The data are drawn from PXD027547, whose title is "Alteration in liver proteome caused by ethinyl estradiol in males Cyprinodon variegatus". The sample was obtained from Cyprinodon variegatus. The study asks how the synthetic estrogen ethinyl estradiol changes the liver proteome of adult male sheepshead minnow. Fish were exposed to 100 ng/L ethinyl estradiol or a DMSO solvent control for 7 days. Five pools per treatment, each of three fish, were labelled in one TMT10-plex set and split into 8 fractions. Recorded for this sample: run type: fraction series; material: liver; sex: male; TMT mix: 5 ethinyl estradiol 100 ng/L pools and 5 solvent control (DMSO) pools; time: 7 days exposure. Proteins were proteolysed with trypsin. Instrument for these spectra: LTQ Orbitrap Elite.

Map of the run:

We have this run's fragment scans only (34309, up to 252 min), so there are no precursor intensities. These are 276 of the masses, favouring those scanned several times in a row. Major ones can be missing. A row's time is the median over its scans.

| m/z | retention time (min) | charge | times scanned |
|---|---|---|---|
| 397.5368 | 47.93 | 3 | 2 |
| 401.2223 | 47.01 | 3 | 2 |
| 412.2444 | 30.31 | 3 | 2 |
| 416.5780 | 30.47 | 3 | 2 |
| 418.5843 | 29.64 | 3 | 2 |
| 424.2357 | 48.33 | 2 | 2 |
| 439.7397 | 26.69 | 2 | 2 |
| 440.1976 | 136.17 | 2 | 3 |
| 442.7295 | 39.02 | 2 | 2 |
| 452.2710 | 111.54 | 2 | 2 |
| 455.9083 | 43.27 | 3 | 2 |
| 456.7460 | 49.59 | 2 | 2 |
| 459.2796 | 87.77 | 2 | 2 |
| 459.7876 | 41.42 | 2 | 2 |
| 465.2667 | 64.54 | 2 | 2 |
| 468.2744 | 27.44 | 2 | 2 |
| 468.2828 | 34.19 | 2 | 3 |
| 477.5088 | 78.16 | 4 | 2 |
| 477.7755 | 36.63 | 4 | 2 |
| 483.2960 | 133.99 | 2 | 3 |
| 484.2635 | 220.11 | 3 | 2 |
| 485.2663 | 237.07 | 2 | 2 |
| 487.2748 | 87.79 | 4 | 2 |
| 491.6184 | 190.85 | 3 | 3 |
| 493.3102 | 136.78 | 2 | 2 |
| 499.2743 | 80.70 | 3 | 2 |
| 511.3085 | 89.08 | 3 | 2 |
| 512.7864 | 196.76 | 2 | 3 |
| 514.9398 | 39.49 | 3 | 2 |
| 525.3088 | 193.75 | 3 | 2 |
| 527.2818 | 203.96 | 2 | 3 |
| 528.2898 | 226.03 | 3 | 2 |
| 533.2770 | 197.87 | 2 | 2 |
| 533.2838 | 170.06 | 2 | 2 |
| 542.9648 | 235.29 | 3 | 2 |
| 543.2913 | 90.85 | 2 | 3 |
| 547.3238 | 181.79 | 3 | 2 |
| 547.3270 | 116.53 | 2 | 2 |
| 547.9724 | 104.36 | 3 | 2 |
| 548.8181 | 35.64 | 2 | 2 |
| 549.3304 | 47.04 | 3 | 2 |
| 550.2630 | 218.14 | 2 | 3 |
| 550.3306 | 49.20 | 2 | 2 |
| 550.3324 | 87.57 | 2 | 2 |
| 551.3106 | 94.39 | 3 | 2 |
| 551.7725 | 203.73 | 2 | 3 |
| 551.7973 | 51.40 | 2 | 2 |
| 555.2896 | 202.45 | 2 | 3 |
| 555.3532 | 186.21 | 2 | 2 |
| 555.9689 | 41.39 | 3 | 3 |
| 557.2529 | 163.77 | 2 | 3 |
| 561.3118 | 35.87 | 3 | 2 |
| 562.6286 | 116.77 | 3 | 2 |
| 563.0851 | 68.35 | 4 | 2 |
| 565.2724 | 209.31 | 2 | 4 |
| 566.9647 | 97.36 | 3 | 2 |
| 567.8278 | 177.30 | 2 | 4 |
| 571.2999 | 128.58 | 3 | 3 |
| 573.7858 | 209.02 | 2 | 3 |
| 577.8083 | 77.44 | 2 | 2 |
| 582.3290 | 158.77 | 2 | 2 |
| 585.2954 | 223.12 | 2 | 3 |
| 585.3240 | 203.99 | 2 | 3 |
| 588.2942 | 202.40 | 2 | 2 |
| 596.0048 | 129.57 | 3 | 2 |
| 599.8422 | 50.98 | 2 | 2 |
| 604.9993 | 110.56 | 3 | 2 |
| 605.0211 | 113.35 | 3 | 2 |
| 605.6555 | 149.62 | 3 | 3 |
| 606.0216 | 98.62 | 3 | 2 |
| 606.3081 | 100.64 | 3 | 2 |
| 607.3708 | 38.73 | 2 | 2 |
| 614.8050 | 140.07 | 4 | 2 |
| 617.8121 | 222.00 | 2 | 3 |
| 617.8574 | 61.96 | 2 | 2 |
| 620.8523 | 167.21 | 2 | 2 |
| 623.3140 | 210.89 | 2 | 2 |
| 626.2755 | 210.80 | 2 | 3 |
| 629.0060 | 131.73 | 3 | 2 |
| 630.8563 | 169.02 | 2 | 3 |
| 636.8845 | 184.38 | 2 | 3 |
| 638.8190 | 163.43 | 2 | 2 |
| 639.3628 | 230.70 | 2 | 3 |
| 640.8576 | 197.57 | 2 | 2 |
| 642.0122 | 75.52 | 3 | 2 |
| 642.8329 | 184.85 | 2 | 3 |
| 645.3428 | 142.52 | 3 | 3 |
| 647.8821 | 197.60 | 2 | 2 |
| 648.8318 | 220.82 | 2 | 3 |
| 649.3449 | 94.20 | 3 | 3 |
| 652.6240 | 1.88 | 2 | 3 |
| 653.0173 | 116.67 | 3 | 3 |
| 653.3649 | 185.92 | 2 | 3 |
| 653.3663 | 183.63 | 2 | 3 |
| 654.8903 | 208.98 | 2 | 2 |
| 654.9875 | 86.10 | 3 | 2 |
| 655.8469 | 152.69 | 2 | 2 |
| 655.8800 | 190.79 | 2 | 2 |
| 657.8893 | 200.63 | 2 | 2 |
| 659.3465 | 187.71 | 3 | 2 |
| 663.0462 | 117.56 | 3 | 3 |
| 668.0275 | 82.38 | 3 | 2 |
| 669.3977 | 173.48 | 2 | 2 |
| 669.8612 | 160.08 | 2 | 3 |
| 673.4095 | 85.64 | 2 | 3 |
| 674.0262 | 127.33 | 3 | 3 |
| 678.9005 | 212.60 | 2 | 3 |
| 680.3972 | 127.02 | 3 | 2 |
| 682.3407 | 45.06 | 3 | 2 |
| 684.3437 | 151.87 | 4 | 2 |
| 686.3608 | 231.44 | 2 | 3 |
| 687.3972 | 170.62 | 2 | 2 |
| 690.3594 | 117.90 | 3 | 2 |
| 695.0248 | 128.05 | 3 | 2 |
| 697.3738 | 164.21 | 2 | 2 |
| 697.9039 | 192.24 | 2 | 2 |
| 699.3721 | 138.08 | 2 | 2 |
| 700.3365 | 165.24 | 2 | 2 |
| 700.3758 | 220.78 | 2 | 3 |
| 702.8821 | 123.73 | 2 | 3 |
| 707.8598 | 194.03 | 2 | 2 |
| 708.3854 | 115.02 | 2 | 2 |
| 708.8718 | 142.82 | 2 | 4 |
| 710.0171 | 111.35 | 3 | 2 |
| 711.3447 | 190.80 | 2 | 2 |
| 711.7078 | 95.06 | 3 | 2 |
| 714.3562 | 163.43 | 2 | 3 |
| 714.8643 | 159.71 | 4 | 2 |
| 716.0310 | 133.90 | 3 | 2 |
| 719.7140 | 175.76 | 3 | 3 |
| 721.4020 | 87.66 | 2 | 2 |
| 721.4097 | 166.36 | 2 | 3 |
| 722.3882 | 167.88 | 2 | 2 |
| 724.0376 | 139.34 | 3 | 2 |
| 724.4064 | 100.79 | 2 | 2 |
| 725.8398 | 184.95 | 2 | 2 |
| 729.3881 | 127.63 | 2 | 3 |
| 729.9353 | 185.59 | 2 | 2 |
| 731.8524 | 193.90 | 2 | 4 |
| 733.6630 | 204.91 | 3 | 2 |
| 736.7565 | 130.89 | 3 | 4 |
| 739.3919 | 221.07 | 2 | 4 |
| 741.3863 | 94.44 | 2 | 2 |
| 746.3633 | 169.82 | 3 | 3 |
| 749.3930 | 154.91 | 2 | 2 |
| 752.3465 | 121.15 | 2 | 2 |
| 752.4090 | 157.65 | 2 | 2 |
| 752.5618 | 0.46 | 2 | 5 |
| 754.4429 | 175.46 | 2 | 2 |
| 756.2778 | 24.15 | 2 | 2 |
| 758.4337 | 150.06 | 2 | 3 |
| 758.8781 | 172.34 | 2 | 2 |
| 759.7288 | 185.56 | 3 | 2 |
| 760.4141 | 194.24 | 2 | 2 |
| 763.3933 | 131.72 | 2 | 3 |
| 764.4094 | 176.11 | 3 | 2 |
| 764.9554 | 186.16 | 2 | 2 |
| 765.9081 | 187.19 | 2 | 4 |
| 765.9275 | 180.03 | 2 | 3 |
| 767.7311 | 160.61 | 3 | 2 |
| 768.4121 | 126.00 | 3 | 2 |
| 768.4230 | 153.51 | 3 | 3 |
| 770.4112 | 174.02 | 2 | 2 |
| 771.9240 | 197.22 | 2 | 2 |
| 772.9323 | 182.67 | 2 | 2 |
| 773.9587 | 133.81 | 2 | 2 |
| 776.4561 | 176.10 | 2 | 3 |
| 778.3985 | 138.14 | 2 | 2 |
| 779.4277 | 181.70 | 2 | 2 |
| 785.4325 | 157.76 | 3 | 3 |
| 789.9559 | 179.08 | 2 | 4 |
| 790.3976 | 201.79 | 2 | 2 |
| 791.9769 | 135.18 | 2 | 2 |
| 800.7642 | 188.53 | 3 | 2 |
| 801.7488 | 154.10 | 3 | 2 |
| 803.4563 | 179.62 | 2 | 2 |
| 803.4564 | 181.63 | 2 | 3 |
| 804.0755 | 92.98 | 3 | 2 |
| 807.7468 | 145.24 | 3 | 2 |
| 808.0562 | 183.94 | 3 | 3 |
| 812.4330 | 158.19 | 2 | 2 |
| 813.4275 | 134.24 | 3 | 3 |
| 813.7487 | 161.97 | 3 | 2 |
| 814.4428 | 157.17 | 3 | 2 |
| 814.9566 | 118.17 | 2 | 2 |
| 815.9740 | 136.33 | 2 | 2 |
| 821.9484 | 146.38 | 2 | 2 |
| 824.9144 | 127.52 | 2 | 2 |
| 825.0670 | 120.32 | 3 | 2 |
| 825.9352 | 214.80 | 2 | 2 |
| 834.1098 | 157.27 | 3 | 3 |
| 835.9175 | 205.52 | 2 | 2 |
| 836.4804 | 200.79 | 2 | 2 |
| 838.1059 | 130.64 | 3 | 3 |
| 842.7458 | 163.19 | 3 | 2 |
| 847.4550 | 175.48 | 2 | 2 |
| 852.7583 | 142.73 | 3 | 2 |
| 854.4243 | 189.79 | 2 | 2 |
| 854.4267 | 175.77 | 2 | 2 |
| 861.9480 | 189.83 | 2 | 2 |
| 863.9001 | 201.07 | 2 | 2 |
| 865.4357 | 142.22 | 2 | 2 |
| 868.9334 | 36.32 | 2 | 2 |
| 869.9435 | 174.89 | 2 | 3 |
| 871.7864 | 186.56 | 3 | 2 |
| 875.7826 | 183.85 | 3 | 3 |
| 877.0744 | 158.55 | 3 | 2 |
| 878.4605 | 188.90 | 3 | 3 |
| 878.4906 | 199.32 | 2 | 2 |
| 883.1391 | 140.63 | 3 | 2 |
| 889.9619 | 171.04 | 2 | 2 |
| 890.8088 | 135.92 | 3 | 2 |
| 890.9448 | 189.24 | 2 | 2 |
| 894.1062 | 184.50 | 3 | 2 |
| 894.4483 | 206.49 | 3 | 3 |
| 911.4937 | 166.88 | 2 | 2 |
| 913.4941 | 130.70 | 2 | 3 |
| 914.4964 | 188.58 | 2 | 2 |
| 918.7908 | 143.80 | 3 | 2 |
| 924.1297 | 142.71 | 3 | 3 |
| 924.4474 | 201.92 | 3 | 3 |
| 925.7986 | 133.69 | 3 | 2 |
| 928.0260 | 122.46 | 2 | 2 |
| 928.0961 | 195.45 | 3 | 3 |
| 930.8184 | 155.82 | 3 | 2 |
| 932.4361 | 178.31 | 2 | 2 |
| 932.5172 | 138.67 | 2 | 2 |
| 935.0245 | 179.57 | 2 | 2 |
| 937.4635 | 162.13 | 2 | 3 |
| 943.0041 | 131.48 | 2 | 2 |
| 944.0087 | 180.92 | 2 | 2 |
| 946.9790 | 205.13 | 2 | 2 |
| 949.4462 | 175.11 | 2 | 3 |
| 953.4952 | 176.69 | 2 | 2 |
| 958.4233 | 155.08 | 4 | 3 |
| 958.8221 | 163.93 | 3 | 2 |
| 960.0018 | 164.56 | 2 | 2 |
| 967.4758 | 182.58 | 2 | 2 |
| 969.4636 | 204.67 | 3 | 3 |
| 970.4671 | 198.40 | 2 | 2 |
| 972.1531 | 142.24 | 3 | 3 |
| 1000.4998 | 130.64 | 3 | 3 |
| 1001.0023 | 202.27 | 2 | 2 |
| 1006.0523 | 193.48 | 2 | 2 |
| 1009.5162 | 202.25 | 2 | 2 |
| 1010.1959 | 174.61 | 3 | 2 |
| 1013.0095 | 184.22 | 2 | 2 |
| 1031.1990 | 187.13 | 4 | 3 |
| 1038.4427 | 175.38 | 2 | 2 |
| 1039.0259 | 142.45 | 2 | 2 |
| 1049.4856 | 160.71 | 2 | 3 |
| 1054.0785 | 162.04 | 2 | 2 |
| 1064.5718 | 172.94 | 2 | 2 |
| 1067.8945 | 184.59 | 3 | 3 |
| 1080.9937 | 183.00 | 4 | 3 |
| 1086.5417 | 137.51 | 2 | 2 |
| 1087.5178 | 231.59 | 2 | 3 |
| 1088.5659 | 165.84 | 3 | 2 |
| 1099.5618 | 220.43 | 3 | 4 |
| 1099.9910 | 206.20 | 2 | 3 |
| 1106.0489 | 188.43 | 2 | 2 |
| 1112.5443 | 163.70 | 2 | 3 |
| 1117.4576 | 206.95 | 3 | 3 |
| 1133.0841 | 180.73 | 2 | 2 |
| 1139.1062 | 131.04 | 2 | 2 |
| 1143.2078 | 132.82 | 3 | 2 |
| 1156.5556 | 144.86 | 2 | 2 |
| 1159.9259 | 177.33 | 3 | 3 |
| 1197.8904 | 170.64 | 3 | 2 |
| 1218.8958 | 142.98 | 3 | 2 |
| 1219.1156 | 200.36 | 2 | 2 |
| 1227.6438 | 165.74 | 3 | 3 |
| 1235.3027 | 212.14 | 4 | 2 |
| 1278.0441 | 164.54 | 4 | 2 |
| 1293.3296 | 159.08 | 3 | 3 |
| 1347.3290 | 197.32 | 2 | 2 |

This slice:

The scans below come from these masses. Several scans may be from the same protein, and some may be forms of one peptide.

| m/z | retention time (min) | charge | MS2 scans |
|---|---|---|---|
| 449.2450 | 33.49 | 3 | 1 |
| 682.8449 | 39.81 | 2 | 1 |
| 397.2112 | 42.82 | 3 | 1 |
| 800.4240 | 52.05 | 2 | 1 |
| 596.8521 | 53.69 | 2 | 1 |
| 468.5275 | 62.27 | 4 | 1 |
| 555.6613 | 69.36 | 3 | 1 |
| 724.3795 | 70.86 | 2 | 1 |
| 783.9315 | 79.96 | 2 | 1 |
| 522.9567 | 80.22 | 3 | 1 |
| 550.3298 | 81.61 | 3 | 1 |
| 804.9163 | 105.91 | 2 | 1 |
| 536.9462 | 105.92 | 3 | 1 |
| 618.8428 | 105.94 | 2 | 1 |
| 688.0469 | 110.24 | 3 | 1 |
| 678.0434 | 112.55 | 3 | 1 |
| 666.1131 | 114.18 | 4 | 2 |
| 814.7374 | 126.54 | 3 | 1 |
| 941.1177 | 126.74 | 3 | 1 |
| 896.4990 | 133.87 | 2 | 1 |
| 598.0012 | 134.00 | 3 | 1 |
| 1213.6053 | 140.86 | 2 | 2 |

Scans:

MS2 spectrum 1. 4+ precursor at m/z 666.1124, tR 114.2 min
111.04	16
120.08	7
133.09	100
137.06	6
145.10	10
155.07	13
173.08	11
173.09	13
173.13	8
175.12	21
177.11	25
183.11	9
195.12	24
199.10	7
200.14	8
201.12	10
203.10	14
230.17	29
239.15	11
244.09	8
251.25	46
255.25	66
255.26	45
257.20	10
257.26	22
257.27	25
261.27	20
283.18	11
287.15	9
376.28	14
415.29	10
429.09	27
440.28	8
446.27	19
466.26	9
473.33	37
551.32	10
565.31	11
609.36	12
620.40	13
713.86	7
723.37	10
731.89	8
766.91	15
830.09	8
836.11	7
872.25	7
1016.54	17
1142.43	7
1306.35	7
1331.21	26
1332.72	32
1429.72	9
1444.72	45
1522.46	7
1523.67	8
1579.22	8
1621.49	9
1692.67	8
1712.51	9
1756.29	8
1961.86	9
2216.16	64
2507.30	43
Labelled peaks:
F immonium: 120.08
y1: 175.12
tag ion: 230.17
b2-NH3: 440.28
y4: 446.27
b8²⁺: 565.31
y9²⁺: 609.36
b11-H2O²⁺: 713.86
y12²⁺: 766.91
b7: 1016.54
prec²⁺: 1331.21
y10: 1332.72
b11: 1444.72
b16: 2216.16
Best hit: (tmt)-ARPFEEGLAEDIEK(tmt)GDVTAR
Conf.: 90%

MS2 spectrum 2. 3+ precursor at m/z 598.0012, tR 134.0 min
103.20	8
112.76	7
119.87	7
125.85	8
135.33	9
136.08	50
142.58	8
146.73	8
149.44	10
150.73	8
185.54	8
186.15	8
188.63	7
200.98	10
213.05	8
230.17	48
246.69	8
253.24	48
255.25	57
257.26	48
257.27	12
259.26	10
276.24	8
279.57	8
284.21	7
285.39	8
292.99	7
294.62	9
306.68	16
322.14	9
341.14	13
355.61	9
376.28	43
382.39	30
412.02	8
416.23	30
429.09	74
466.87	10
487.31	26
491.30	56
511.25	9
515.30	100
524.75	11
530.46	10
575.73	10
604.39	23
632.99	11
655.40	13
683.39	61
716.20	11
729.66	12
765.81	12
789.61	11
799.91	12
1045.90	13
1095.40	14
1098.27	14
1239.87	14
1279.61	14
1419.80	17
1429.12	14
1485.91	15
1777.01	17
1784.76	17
Labelled peaks:
Y immonium: 136.08
tag ion: 230.17
y1: 376.28
b2: 416.23
a3: 487.31
y2: 491.30
PALDN internal: 511.25
b3: 515.30
y3: 604.39
a5: 655.40
b5: 683.39
Best hit: (tmt)-EGVPALDNYLDK(tmt)
Conf.: 99%

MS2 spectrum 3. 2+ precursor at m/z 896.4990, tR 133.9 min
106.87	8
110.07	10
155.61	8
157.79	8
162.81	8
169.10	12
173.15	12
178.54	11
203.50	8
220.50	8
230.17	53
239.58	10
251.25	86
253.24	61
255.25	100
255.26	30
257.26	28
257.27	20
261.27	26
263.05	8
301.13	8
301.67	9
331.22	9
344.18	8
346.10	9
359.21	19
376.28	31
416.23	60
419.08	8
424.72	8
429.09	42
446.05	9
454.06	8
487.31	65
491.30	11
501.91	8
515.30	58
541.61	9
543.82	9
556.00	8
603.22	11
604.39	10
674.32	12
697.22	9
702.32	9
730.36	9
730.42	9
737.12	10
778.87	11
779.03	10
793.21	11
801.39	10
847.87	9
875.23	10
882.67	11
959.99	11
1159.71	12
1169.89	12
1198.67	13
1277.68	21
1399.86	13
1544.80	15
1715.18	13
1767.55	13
The same neutral mass as scan 2, in a different charge state and at about the same time. The peaks in common include scan 2's b2, b3, y1, y2 and y3.
Labelled peaks:
tag ion: 230.17
a1: 331.22
b1: 359.21
y1: 376.28
b2: 416.23
a3: 487.31
y2: 491.30
b3: 515.30
y3: 604.39
PALDNY internal: 674.32
y9: 1277.68
Best hit: (tmt)-EGVPALDNYLDK(tmt)
Conf.: 99%

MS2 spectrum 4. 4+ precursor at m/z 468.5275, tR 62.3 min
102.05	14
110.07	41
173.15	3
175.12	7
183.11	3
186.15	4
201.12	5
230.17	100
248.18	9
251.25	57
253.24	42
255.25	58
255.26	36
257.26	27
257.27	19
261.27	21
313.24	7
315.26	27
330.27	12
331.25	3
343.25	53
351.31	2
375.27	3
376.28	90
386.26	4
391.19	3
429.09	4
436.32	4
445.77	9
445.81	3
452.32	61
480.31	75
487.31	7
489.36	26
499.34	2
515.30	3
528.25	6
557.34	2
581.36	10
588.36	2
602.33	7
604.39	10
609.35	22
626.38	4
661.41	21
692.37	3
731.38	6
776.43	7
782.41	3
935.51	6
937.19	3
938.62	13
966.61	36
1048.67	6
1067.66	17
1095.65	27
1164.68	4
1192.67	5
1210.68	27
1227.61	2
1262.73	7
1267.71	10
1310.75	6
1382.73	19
Labelled peaks:
E immonium: 102.05
H immonium: 110.07
tag ion: 230.17
a1: 315.26
b1: 343.25
y1: 376.28
a2: 452.32
b2: 480.31
EK(tmt) internal: 487.31
y2: 489.36
a3: 581.36
K(tmt)EN(deam) internal: 602.33
y3: 604.39
b3: 609.35
y4: 661.41
EK(tmt)EN(deam) internal: 731.38
y5: 776.43
a4: 938.62
b4: 966.61
a5: 1067.66
b5: 1095.65
b6-H2O: 1192.67
b6: 1210.68
y7: 1262.73
b7: 1267.71
b8: 1382.73
Best hit: (tmt)-IHEK(tmt)EN(deam)GDIK(tmt)
Conf.: 99%

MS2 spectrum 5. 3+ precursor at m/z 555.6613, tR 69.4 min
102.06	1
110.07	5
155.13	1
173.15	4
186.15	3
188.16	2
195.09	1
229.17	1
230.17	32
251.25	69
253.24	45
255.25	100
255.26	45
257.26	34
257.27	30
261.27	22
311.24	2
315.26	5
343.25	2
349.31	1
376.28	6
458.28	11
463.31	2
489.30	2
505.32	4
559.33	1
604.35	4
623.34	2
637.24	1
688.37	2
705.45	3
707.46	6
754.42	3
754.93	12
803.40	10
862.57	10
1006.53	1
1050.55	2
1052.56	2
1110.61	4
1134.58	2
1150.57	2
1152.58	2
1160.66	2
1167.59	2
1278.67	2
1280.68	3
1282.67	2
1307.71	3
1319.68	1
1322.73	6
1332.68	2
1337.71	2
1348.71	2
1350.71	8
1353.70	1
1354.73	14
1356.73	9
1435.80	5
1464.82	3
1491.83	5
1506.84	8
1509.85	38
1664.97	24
Labelled peaks:
E immonium: 102.06
tag ion: 230.17
a1: 315.26
b1: 343.25
y1: 376.28
b2: 458.28
y4²⁺: 489.30
y2: 505.32
b3: 559.33
y6²⁺: 604.35
b4: 688.37
b5: 803.40
b6: 1160.66
y7: 1322.73
prec: 1664.97
Best hit: (tmt)-LDTEDK(tmt)EK(tmt)
Conf.: 90%

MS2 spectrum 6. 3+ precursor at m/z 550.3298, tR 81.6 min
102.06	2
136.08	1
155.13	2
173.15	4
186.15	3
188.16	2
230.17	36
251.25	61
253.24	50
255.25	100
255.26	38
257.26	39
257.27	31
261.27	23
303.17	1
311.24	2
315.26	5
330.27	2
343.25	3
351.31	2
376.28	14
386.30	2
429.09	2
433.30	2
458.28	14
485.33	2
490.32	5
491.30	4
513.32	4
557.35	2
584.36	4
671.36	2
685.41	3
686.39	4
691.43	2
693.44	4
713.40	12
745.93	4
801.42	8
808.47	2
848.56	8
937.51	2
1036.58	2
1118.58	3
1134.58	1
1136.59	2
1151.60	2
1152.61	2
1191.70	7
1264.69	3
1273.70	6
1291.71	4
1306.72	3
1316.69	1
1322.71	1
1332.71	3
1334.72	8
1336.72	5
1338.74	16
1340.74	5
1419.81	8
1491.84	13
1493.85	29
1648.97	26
Labelled peaks:
E immonium: 102.06
tag ion: 230.17
a1: 315.26
b1: 343.25
y1: 376.28
b2: 458.28
y2: 491.30
b3: 557.35
b4: 686.39
b5: 801.42
y3: 848.56
y6: 1191.70
b7: 1273.70
y7: 1306.72
prec: 1648.97
Best hit: (tmt)-LDVEDK(tmt)DK(tmt)
Conf.: 90%

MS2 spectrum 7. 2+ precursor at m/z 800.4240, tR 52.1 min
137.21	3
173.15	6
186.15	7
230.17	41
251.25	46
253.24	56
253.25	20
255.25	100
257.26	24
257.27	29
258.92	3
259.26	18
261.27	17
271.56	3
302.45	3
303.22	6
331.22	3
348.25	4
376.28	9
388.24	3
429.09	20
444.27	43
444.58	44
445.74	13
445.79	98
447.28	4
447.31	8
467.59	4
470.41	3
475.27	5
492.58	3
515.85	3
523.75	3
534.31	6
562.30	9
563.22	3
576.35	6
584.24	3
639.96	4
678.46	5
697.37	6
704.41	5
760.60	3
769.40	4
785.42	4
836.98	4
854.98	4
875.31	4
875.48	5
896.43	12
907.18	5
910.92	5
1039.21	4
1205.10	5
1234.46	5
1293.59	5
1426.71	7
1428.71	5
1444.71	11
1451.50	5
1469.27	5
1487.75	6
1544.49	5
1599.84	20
Labelled peaks:
tag ion: 230.17
a1: 303.22
b1: 331.22
y1: 376.28
b2: 388.24
a3: 447.28
y2: 447.31
b3: 475.27
a4: 534.31
b4: 562.30
y3: 576.35
y4: 704.41
y6: 875.48
b7: 896.43
prec: 1599.84
Best hit: (tmt)-TGSSYGNQEAK(tmt)
Conf.: 90%

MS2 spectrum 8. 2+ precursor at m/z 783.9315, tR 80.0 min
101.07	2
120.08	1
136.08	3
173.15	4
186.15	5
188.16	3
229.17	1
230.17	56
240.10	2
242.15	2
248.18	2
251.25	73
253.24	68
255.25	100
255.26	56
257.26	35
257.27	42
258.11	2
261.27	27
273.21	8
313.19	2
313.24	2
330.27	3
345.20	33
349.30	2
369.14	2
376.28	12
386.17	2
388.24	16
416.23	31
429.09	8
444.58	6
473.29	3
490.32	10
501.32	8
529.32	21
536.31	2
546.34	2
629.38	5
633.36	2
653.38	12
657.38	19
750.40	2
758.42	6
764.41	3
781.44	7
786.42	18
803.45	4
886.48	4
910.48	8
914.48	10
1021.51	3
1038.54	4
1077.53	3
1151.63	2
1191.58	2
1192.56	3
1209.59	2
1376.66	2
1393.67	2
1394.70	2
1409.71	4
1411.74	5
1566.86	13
Labelled peaks:
Q immonium: 101.07
Y immonium: 136.08
tag ion: 230.17
ALQ internal: 313.19
b1: 345.20
y1: 376.28
QEQ internal: 386.17
a2: 388.24
b2: 416.23
y2-NH3: 473.29
y2: 490.32
a3: 501.32
b3: 529.32
a4: 629.38
y3: 653.38
b4: 657.38
a5: 758.42
y4-NH3: 764.41
y4: 781.44
b5: 786.42
a6: 886.48
y5: 910.48
b6: 914.48
y6-NH3: 1021.51
y6: 1038.54
b7: 1077.53
y7: 1151.63
b8: 1191.58
prec: 1566.86
Best hit: (tmt)-DALQEQYNK(tmt)
Conf.: 99%

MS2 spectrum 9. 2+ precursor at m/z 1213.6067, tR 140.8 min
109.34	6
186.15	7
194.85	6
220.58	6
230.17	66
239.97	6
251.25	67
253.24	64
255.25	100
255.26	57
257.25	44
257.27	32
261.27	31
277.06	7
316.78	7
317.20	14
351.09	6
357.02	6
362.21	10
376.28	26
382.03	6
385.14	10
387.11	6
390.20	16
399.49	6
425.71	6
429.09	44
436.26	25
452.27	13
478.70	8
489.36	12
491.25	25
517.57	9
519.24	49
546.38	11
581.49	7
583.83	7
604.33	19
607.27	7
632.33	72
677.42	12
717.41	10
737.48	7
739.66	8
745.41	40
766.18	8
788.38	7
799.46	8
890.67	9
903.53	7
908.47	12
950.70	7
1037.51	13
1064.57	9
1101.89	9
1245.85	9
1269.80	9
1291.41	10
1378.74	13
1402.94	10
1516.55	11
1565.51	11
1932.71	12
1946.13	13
Labelled peaks:
tag ion: 230.17
a1: 362.21
y1: 376.28
PGDD internal: 385.14
b1: 390.20
y2: 489.36
a2: 491.25
b2: 519.24
y3: 546.38
a3: 604.33
b3: 632.33
y4: 677.42
a4: 717.41
b4: 745.41
b5: 908.47
b6: 1037.51
Best hit: (tmt)-C(cam)ELLYEGPGDDEAAMGIK(tmt)
Conf.: 99%

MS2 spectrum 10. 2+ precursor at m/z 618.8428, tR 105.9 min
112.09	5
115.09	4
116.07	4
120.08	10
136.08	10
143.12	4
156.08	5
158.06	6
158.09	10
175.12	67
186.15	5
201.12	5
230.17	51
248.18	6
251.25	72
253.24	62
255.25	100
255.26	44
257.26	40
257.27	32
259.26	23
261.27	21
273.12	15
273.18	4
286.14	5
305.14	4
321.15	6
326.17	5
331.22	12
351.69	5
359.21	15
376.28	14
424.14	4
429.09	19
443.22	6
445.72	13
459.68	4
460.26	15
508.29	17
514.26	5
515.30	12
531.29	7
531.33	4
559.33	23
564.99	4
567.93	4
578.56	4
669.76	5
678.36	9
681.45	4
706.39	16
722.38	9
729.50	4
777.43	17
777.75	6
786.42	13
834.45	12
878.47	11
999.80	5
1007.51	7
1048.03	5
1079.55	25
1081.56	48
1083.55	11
Labelled peaks:
R-NH3 immonium: 112.09
F immonium: 120.08
y1-NH3: 158.09
y1: 175.12
tag ion: 230.17
y2-NH3: 273.12
GLD internal: 286.14
a1: 331.22
b1: 359.21
y4-NH3: 443.22
b2: 460.26
y5-NH3: 514.26
y5: 531.29
a3: 531.33
b3: 559.33
y6: 678.36
b4: 706.39
b5: 777.43
b6: 834.45
y8: 878.47
Best hit: (tmt)-ETVFAGLDR
Conf.: 99%

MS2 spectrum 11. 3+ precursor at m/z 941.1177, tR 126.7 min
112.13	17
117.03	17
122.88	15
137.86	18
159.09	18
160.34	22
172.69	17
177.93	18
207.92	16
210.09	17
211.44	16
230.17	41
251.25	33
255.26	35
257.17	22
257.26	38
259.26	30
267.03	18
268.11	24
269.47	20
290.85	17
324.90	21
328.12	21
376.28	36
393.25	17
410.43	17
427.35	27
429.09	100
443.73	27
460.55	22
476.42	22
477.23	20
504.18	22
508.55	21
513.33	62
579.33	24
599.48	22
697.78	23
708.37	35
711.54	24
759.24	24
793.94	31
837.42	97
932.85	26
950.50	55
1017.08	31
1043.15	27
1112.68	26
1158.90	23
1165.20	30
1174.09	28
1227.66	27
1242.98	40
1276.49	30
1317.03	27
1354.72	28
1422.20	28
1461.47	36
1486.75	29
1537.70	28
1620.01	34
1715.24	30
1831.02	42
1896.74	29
Labelled peaks:
W immonium: 159.09
tag ion: 230.17
y2²⁺: 257.17
y1: 376.28
y2: 513.33
b3: 579.33
b4: 708.37
b5: 837.42
b6: 950.50
Best hit: (tmt)-YSVEEIPDDEQEC(cam)GEWLHK(tmt)
Conf.: 90%

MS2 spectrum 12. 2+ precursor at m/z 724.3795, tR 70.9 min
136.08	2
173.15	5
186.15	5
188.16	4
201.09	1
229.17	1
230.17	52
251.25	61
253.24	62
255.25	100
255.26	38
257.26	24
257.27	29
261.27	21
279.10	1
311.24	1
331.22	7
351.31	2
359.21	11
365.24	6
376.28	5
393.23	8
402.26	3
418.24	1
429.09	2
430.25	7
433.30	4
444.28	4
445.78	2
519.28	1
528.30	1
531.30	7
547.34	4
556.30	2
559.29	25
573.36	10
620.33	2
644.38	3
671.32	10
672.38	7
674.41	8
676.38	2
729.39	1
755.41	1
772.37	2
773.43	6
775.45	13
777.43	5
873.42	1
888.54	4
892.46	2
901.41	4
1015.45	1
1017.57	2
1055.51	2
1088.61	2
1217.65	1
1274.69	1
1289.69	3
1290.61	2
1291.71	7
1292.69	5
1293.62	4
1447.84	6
Labelled peaks:
Y immonium: 136.08
tag ion: 230.17
a1: 365.24
y1: 376.28
b1: 393.23
y2: 433.30
a2: 528.30
y3: 547.34
b2: 556.30
b3: 671.32
y4: 676.38
b4: 772.37
y5: 777.43
a5: 873.42
y6: 892.46
b5: 901.41
b6: 1015.45
y7: 1055.51
Best hit: (tmt)-YYDTENGK(tmt)
Conf.: 90%

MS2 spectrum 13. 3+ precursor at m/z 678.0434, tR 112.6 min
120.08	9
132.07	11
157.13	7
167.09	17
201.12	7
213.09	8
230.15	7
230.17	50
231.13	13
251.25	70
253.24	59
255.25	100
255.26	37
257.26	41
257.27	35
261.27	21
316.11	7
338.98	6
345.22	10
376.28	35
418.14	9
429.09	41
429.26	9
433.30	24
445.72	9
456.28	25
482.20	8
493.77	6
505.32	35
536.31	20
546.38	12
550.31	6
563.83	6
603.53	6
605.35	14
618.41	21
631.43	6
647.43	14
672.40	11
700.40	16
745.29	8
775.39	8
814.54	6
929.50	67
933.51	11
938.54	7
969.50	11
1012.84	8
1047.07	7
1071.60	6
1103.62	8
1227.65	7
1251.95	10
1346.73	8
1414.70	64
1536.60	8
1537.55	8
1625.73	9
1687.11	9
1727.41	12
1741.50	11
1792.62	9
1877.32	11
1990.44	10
Labelled peaks:
F immonium: 120.08
tag ion: 230.17
AED internal: 316.11
y1: 376.28
b2-NH3: 456.28
b7²⁺: 493.77
y2: 505.32
b8²⁺: 550.31
y3: 618.41
b4-NH3: 700.40
b6: 929.50
y6: 933.51
b7-NH3: 969.50
y8: 1103.62
b11: 1414.70
Best hit: (tmt)-SRPFPDGLAEDIEK(tmt)
Conf.: 90%

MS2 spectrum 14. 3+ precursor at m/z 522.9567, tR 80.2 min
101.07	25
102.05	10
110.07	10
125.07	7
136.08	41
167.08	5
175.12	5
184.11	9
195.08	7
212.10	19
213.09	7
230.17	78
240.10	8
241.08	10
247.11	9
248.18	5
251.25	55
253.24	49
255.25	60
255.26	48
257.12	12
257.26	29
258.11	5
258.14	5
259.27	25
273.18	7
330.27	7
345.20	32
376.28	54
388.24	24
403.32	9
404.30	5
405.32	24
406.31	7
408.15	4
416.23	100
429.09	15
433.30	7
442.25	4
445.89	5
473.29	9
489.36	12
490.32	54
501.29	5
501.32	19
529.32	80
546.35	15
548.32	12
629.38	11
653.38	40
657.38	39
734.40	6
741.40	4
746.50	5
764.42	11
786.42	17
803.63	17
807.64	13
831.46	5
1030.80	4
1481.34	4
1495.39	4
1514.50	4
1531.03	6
The same neutral mass as scan 8, in a different charge state and at about the same time. The peaks in common include scan 8's b1, b2, b3, b4, b5, y1, y2 and y3.
Labelled peaks:
Q immonium: 101.07
E immonium: 102.05
Y immonium: 136.08
tag ion: 230.17
QE-H2O internal: 240.10
QE internal: 258.11
b1: 345.20
y1: 376.28
a2: 388.24
b2: 416.23
y2-NH3: 473.29
y2: 490.32
a3: 501.32
b3: 529.32
a4: 629.38
y3: 653.38
b4: 657.38
y4-NH3: 764.42
b5: 786.42
Best hit: (tmt)-DALQEQYNK(tmt)
Conf.: 99%

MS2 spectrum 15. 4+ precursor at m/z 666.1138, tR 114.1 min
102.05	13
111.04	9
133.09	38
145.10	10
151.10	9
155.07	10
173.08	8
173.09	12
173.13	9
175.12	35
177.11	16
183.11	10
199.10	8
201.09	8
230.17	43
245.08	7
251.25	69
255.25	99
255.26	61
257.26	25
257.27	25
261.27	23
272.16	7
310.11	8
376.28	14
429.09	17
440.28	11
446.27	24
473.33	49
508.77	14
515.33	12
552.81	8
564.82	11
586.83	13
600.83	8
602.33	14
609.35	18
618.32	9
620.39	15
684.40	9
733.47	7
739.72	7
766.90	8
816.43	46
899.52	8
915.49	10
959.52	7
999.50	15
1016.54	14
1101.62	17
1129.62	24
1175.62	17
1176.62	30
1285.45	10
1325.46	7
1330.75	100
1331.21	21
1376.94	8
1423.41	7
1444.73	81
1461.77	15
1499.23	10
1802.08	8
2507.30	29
Same precursor as scan 1 and at about the same time. Shared peaks include scan 1's b7, b11, y1, y4, y9²⁺ and y12²⁺.
Labelled peaks:
E immonium: 102.05
y1: 175.12
tag ion: 230.17
VTA internal: 272.16
b2-NH3: 440.28
y4: 446.27
b7²⁺: 508.77
y8²⁺: 552.81
b9²⁺: 600.83
y9²⁺: 609.35
y6: 618.32
b4-NH3: 684.40
y12²⁺: 766.90
b6: 959.52
b7-NH3: 999.50
b7: 1016.54
a8: 1101.62
b8: 1129.62
prec²⁺: 1331.21
b11: 1444.73
y11: 1461.77
Best hit: (tmt)-ARPFEEGLAEDIEK(tmt)GDVTAR
Conf.: 90%

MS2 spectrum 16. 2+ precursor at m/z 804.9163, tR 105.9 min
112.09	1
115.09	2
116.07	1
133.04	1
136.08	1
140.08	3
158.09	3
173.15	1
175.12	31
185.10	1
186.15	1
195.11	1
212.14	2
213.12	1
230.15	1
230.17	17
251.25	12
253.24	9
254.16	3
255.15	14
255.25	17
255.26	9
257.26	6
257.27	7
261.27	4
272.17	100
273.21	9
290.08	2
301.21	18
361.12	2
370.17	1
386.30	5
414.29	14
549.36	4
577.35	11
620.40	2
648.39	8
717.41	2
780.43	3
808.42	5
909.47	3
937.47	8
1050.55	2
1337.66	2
Labelled peaks:
R-NH3 immonium: 112.09
C(cam) immonium: 133.04
Y immonium: 136.08
y1-NH3: 158.09
y1: 175.12
tag ion: 230.17
y2-H2O: 254.16
y2-NH3: 255.15
y2: 272.17
a1: 273.21
C(cam)E internal: 290.08
b1: 301.21
AC(cam)E internal: 361.12
y3-NH3: 370.17
a2: 386.30
b2: 414.29
a3: 549.36
b3: 577.35
a4: 620.40
b4: 648.39
a5: 780.43
b5: 808.42
a6: 909.47
b6: 937.47
b7: 1050.55
b10: 1337.66
Best hit: (tmt)-ALYAC(cam)ELTADPR
Conf.: 99%

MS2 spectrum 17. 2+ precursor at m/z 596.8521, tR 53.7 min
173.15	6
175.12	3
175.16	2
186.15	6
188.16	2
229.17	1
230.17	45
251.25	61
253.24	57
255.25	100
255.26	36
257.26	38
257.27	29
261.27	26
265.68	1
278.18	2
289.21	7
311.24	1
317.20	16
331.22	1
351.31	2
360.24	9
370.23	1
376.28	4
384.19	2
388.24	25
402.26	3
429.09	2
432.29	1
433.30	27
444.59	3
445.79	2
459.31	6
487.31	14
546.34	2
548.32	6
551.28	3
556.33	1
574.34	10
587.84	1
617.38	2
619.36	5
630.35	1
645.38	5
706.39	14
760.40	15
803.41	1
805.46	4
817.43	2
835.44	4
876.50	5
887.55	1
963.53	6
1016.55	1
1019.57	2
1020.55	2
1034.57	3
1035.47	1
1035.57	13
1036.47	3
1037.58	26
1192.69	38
Labelled peaks:
tag ion: 230.17
a1: 289.21
b1: 317.20
a2: 360.24
b2-H2O: 370.23
y1: 376.28
b2: 388.24
y2: 433.30
a3: 459.31
b3: 487.31
a4: 546.34
y3: 548.32
b4-H2O: 556.33
b4: 574.34
prec-H2O²⁺: 587.84
a5: 617.38
y4: 619.36
b5: 645.38
y5: 706.39
b6: 760.40
y6: 805.46
b7: 817.43
y7: 876.50
prec: 1192.69
Best hit: (tmt)-SAVSADGK(tmt)
Conf.: 99%

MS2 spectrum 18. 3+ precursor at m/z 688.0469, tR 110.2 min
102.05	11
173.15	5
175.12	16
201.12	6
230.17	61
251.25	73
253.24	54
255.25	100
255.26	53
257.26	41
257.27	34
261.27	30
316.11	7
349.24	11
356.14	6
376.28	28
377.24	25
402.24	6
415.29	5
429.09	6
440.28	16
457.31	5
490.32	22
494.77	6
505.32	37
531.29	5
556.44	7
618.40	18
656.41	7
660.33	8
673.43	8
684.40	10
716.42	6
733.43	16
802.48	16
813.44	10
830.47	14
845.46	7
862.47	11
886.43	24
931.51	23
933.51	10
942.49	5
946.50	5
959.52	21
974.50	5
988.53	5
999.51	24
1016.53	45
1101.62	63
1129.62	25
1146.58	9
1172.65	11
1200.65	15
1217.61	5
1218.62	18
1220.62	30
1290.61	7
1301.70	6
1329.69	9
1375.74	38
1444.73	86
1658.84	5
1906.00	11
Compared with scan 1, the neutral mass is about 599.30 Da lighter. The peaks in common include that scan's b7 and b11. Moved by the same mass: scan 1's y10 to 733.43 (y4 here).
Labelled peaks:
E immonium: 102.05
tag ion: 230.17
EEG internal: 316.11
y1: 376.28
b2-NH3: 440.28
b2: 457.31
y2: 505.32
y3: 618.40
b4-NH3: 684.40
y4: 733.43
a5: 802.48
b5-NH3: 813.44
b5: 830.47
y5: 862.47
y6: 933.51
b6-NH3: 942.49
b6: 959.52
b7-NH3: 999.51
b7: 1016.53
a8: 1101.62
b8: 1129.62
b9: 1200.65
b11: 1444.73
Best hit: (tmt)-ARPFEEGLAEDIEK(tmt)
Conf.: 99%

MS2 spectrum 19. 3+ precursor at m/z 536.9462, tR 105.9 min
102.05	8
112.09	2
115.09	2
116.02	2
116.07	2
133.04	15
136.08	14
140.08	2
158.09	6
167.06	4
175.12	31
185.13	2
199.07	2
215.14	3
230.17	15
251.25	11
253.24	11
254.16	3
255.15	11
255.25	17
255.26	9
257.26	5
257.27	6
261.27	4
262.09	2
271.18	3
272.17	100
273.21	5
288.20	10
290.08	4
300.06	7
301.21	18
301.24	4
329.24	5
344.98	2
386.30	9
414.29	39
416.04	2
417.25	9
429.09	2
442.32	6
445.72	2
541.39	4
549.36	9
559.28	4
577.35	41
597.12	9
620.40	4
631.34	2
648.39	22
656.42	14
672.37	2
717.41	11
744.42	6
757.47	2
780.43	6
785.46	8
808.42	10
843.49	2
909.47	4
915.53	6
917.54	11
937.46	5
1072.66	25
The same neutral mass as scan 16, in a different charge state and at about the same time. The peaks in common include that scan's b1, b2, b3, b4, b5, b6, y1 and y2.
Labelled peaks:
E immonium: 102.05
R-NH3 immonium: 112.09
C(cam) immonium: 133.04
Y immonium: 136.08
y1-NH3: 158.09
y1: 175.12
LT internal: 215.14
tag ion: 230.17
y2-H2O: 254.16
y2-NH3: 255.15
C(cam)E-CO internal: 262.09
y2: 272.17
a1: 273.21
C(cam)E internal: 290.08
b1: 301.21
a2: 386.30
b2: 414.29
a3: 549.36
y5: 559.28
b3: 577.35
a4: 620.40
b4: 648.39
y6: 672.37
a5: 780.43
b5: 808.42
a6: 909.47
b6: 937.46
Best hit: (tmt)-ALYAC(cam)ELTADPR
Conf.: 99%

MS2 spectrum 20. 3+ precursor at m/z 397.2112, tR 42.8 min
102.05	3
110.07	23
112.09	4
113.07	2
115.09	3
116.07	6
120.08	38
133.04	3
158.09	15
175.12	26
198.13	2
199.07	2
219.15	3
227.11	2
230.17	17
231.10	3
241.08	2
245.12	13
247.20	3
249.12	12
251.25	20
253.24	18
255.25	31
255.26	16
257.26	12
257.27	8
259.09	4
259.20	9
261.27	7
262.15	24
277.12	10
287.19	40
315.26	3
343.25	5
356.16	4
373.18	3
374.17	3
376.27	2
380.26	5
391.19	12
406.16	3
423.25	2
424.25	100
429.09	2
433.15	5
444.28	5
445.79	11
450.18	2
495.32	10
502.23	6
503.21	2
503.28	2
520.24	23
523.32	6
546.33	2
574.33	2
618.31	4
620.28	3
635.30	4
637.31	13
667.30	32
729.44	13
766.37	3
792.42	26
Labelled peaks:
E immonium: 102.05
H immonium: 110.07
R-NH3 immonium: 112.09
F immonium: 120.08
y1-NH3: 158.09
y1: 175.12
tag ion: 230.17
EE-CO internal: 231.10
EE-H2O internal: 241.08
y2-NH3: 245.12
FE-CO internal: 249.12
EE internal: 259.09
a1: 259.20
y2: 262.15
FE internal: 277.12
b1: 287.19
y3-H2O: 373.18
y3-NH3: 374.17
y3: 391.19
FEE internal: 406.16
b2: 424.25
a3: 495.32
y4-H2O: 502.23
y4-NH3: 503.21
y4: 520.24
b3: 523.32
y5: 667.30
y6: 766.37
Best hit: (tmt)-GHVFEESR
Conf.: 99%

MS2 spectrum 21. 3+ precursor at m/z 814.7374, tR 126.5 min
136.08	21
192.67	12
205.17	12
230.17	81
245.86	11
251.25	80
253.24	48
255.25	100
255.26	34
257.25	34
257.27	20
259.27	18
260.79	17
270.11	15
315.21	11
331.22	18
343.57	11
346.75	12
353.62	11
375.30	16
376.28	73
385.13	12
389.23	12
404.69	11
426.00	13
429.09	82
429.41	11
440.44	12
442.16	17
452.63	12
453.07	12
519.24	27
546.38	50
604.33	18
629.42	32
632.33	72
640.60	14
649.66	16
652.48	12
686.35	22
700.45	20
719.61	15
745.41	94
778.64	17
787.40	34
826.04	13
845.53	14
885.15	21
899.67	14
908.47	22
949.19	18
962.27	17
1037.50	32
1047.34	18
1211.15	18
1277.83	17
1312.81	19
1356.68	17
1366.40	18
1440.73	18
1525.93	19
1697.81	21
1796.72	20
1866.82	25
Compared with scan 9, this peptide measures about 15.99 Da heavier. Shared peaks include that scan's b2, b3, b4, b5, y1 and y3.
Labelled peaks:
Y immonium: 136.08
tag ion: 230.17
PGD internal: 270.11
y1: 376.28
PGDD internal: 385.13
b2: 519.24
y3: 546.38
a3: 604.33
y4-CH4SO: 629.42
b3: 632.33
y5-CH4SO: 700.45
b4: 745.41
b5: 908.47
Best hit: (tmt)-C(cam)ELLYEGPGDDEAAM(ox)GIK(tmt)
Conf.: 90%

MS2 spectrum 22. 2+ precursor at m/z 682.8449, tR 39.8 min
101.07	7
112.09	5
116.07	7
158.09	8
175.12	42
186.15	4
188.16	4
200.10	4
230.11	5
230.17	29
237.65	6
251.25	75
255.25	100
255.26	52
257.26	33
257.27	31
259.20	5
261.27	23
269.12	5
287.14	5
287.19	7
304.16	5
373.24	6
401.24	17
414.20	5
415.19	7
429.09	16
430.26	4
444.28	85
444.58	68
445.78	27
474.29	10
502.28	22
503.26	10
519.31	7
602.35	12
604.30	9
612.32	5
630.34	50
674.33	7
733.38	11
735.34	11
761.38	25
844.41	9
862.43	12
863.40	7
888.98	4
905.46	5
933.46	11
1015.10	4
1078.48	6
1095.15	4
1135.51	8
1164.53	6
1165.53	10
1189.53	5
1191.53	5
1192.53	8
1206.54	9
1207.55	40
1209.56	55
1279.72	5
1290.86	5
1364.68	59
Labelled peaks:
Q immonium: 101.07
R-NH3 immonium: 112.09
y1-NH3: 158.09
y1: 175.12
tag ion: 230.17
a1: 259.20
y2-NH3: 287.14
b1: 287.19
y2: 304.16
a2: 373.24
b2: 401.24
y3-NH3: 415.19
a3: 474.29
b3: 502.28
y4: 503.26
a4: 602.35
y5: 604.30
b4-H2O: 612.32
b4: 630.34
prec-NH3²⁺: 674.33
a5: 733.38
y6: 735.34
b5: 761.38
b6-H2O: 844.41
b6: 862.43
y7: 863.40
b7: 933.46
y9: 1078.48
prec: 1364.68
Best hit: (tmt)-GNTQMTAQER
Conf.: 99%

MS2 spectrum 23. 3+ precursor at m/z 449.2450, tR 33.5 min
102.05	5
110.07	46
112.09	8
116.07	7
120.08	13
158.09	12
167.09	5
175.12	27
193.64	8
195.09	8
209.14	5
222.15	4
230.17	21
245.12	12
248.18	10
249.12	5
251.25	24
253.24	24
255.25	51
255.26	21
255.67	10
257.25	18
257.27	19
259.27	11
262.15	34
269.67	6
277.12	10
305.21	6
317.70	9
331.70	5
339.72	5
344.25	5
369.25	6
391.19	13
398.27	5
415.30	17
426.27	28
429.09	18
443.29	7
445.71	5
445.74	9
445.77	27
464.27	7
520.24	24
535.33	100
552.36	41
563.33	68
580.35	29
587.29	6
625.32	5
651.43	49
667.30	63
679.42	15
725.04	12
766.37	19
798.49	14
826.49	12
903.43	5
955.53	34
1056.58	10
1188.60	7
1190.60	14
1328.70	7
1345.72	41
Against scan 20, this peptide measures about 156.10 Da heavier. Recurring here: that scan's y1, y2, y3, y4, y5 and y6. Moved by the same mass: that scan's b1 to 443.29 (b2 here), b2 to 580.35 (b3 here), b3 to 679.42 (b4 here).
Labelled peaks:
E immonium: 102.05
H immonium: 110.07
R-NH3 immonium: 112.09
F immonium: 120.08
y1-NH3: 158.09
GH-CO internal: 167.09
y1: 175.12
b1²⁺: 193.64
GH internal: 195.09
b2²⁺: 222.15
tag ion: 230.17
y2-NH3: 245.12
FE-CO internal: 249.12
y2: 262.15
FE internal: 277.12
b4-NH3²⁺: 331.70
y3: 391.19
a2: 415.30
b2-NH3: 426.27
b2: 443.29
y4: 520.24
a3: 552.36
b3-NH3: 563.33
b3: 580.35
a4: 651.43
y5: 667.30
b4: 679.42
y6: 766.37
a5: 798.49
b5: 826.49
y7: 903.43
b6: 955.53
prec: 1345.72
Best hit: (tmt)-RGHVFEESR
Conf.: 99%

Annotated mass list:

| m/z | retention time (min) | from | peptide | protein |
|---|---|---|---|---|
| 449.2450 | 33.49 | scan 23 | (tmt)-RGHVFEESR | Eukaryotic translation elongation factor 2 (A0A3Q2CGD0) |
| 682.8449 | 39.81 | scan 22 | (tmt)-GNTQMTAQER | Eukaryotic translation elongation factor 2 (A0A3Q2CGD0) |
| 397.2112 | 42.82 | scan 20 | (tmt)-GHVFEESR | Eukaryotic translation elongation factor 2 (A0A3Q2CGD0) |
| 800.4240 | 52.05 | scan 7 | (tmt)-TGSSYGNQEAK(tmt) | 1-acylglycerol-3-phosphate O-acyltransferase 3 (A0A3Q2D6Z4) |
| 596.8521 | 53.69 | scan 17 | (tmt)-SAVSADGK(tmt) | Eukaryotic translation elongation factor 2 (A0A3Q2CGD0) |
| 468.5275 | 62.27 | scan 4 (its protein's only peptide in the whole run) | (tmt)-IHEK(tmt)EN(deam)GDIK(tmt) | Signal peptidase complex catalytic subunit SEC11 (A0A3Q2CCM1) (rests on one peptide) |
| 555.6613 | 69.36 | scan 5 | (tmt)-LDTEDK(tmt)EK(tmt) | a variant or close relative of Eukaryotic translation elongation factor 2 (A0A3Q2CGD0) |
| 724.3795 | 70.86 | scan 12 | (tmt)-YYDTENGK(tmt) | Eukaryotic translation elongation factor 2 (A0A3Q2CGD0) |
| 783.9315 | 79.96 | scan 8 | (tmt)-DALQEQYNK(tmt) | 1-acylglycerol-3-phosphate O-acyltransferase 3 (A0A3Q2D6Z4) |
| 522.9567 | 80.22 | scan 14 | (tmt)-DALQEQYNK(tmt) | 1-acylglycerol-3-phosphate O-acyltransferase 3 (A0A3Q2D6Z4) |
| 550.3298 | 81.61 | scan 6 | (tmt)-LDVEDK(tmt)DK(tmt) | Eukaryotic translation elongation factor 2 (A0A3Q2CGD0) |
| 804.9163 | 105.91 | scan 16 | (tmt)-ALYAC(cam)ELTADPR | Eukaryotic translation elongation factor 2 (A0A3Q2CGD0) |
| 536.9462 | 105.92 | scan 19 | (tmt)-ALYAC(cam)ELTADPR | Eukaryotic translation elongation factor 2 (A0A3Q2CGD0) |
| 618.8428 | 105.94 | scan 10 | (tmt)-ETVFAGLDR | 1-acylglycerol-3-phosphate O-acyltransferase 3 (A0A3Q2D6Z4) |
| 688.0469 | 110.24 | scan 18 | (tmt)-ARPFEEGLAEDIEK(tmt) | Eukaryotic translation elongation factor 2 (A0A3Q2CGD0) |
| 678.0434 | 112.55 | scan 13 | (tmt)-SRPFPDGLAEDIEK(tmt) | a variant or close relative of Eukaryotic translation elongation factor 2 (A0A3Q2CGD0) |
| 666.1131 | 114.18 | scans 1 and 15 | (tmt)-ARPFEEGLAEDIEK(tmt)GDVTAR | Eukaryotic translation elongation factor 2 (A0A3Q2CGD0) |
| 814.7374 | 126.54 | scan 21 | (tmt)-C(cam)ELLYEGPGDDEAAM(ox)GIK(tmt) | Eukaryotic translation elongation factor 2 (A0A3Q2CGD0) |
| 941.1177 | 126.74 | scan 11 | (tmt)-YSVEEIPDDEQEC(cam)GEWLHK(tmt) | 1-acylglycerol-3-phosphate O-acyltransferase 3 (A0A3Q2D6Z4) |
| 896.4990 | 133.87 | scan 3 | (tmt)-EGVPALDNYLDK(tmt) | Eukaryotic translation elongation factor 2 (A0A3Q2CGD0) |
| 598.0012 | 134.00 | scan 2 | (tmt)-EGVPALDNYLDK(tmt) | Eukaryotic translation elongation factor 2 (A0A3Q2CGD0) |
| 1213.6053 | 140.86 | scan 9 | (tmt)-C(cam)ELLYEGPGDDEAAMGIK(tmt) | Eukaryotic translation elongation factor 2 (A0A3Q2CGD0) |

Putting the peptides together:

- Scans 1, 2, 3, 5, 6, 9, 12, 13, 15, 16, 17, 18, 19, 20, 21, 22 and 23: 13 peptides of Eukaryotic translation elongation factor 2 (A0A3Q2CGD0) or of its close relatives.
- Scans 7, 8, 10, 11 and 14: 4 peptides of 1-acylglycerol-3-phosphate O-acyltransferase 3 (A0A3Q2D6Z4). These scans cover residues 153-161, 258-276, 282-290 and 364-374 of its 377 residues.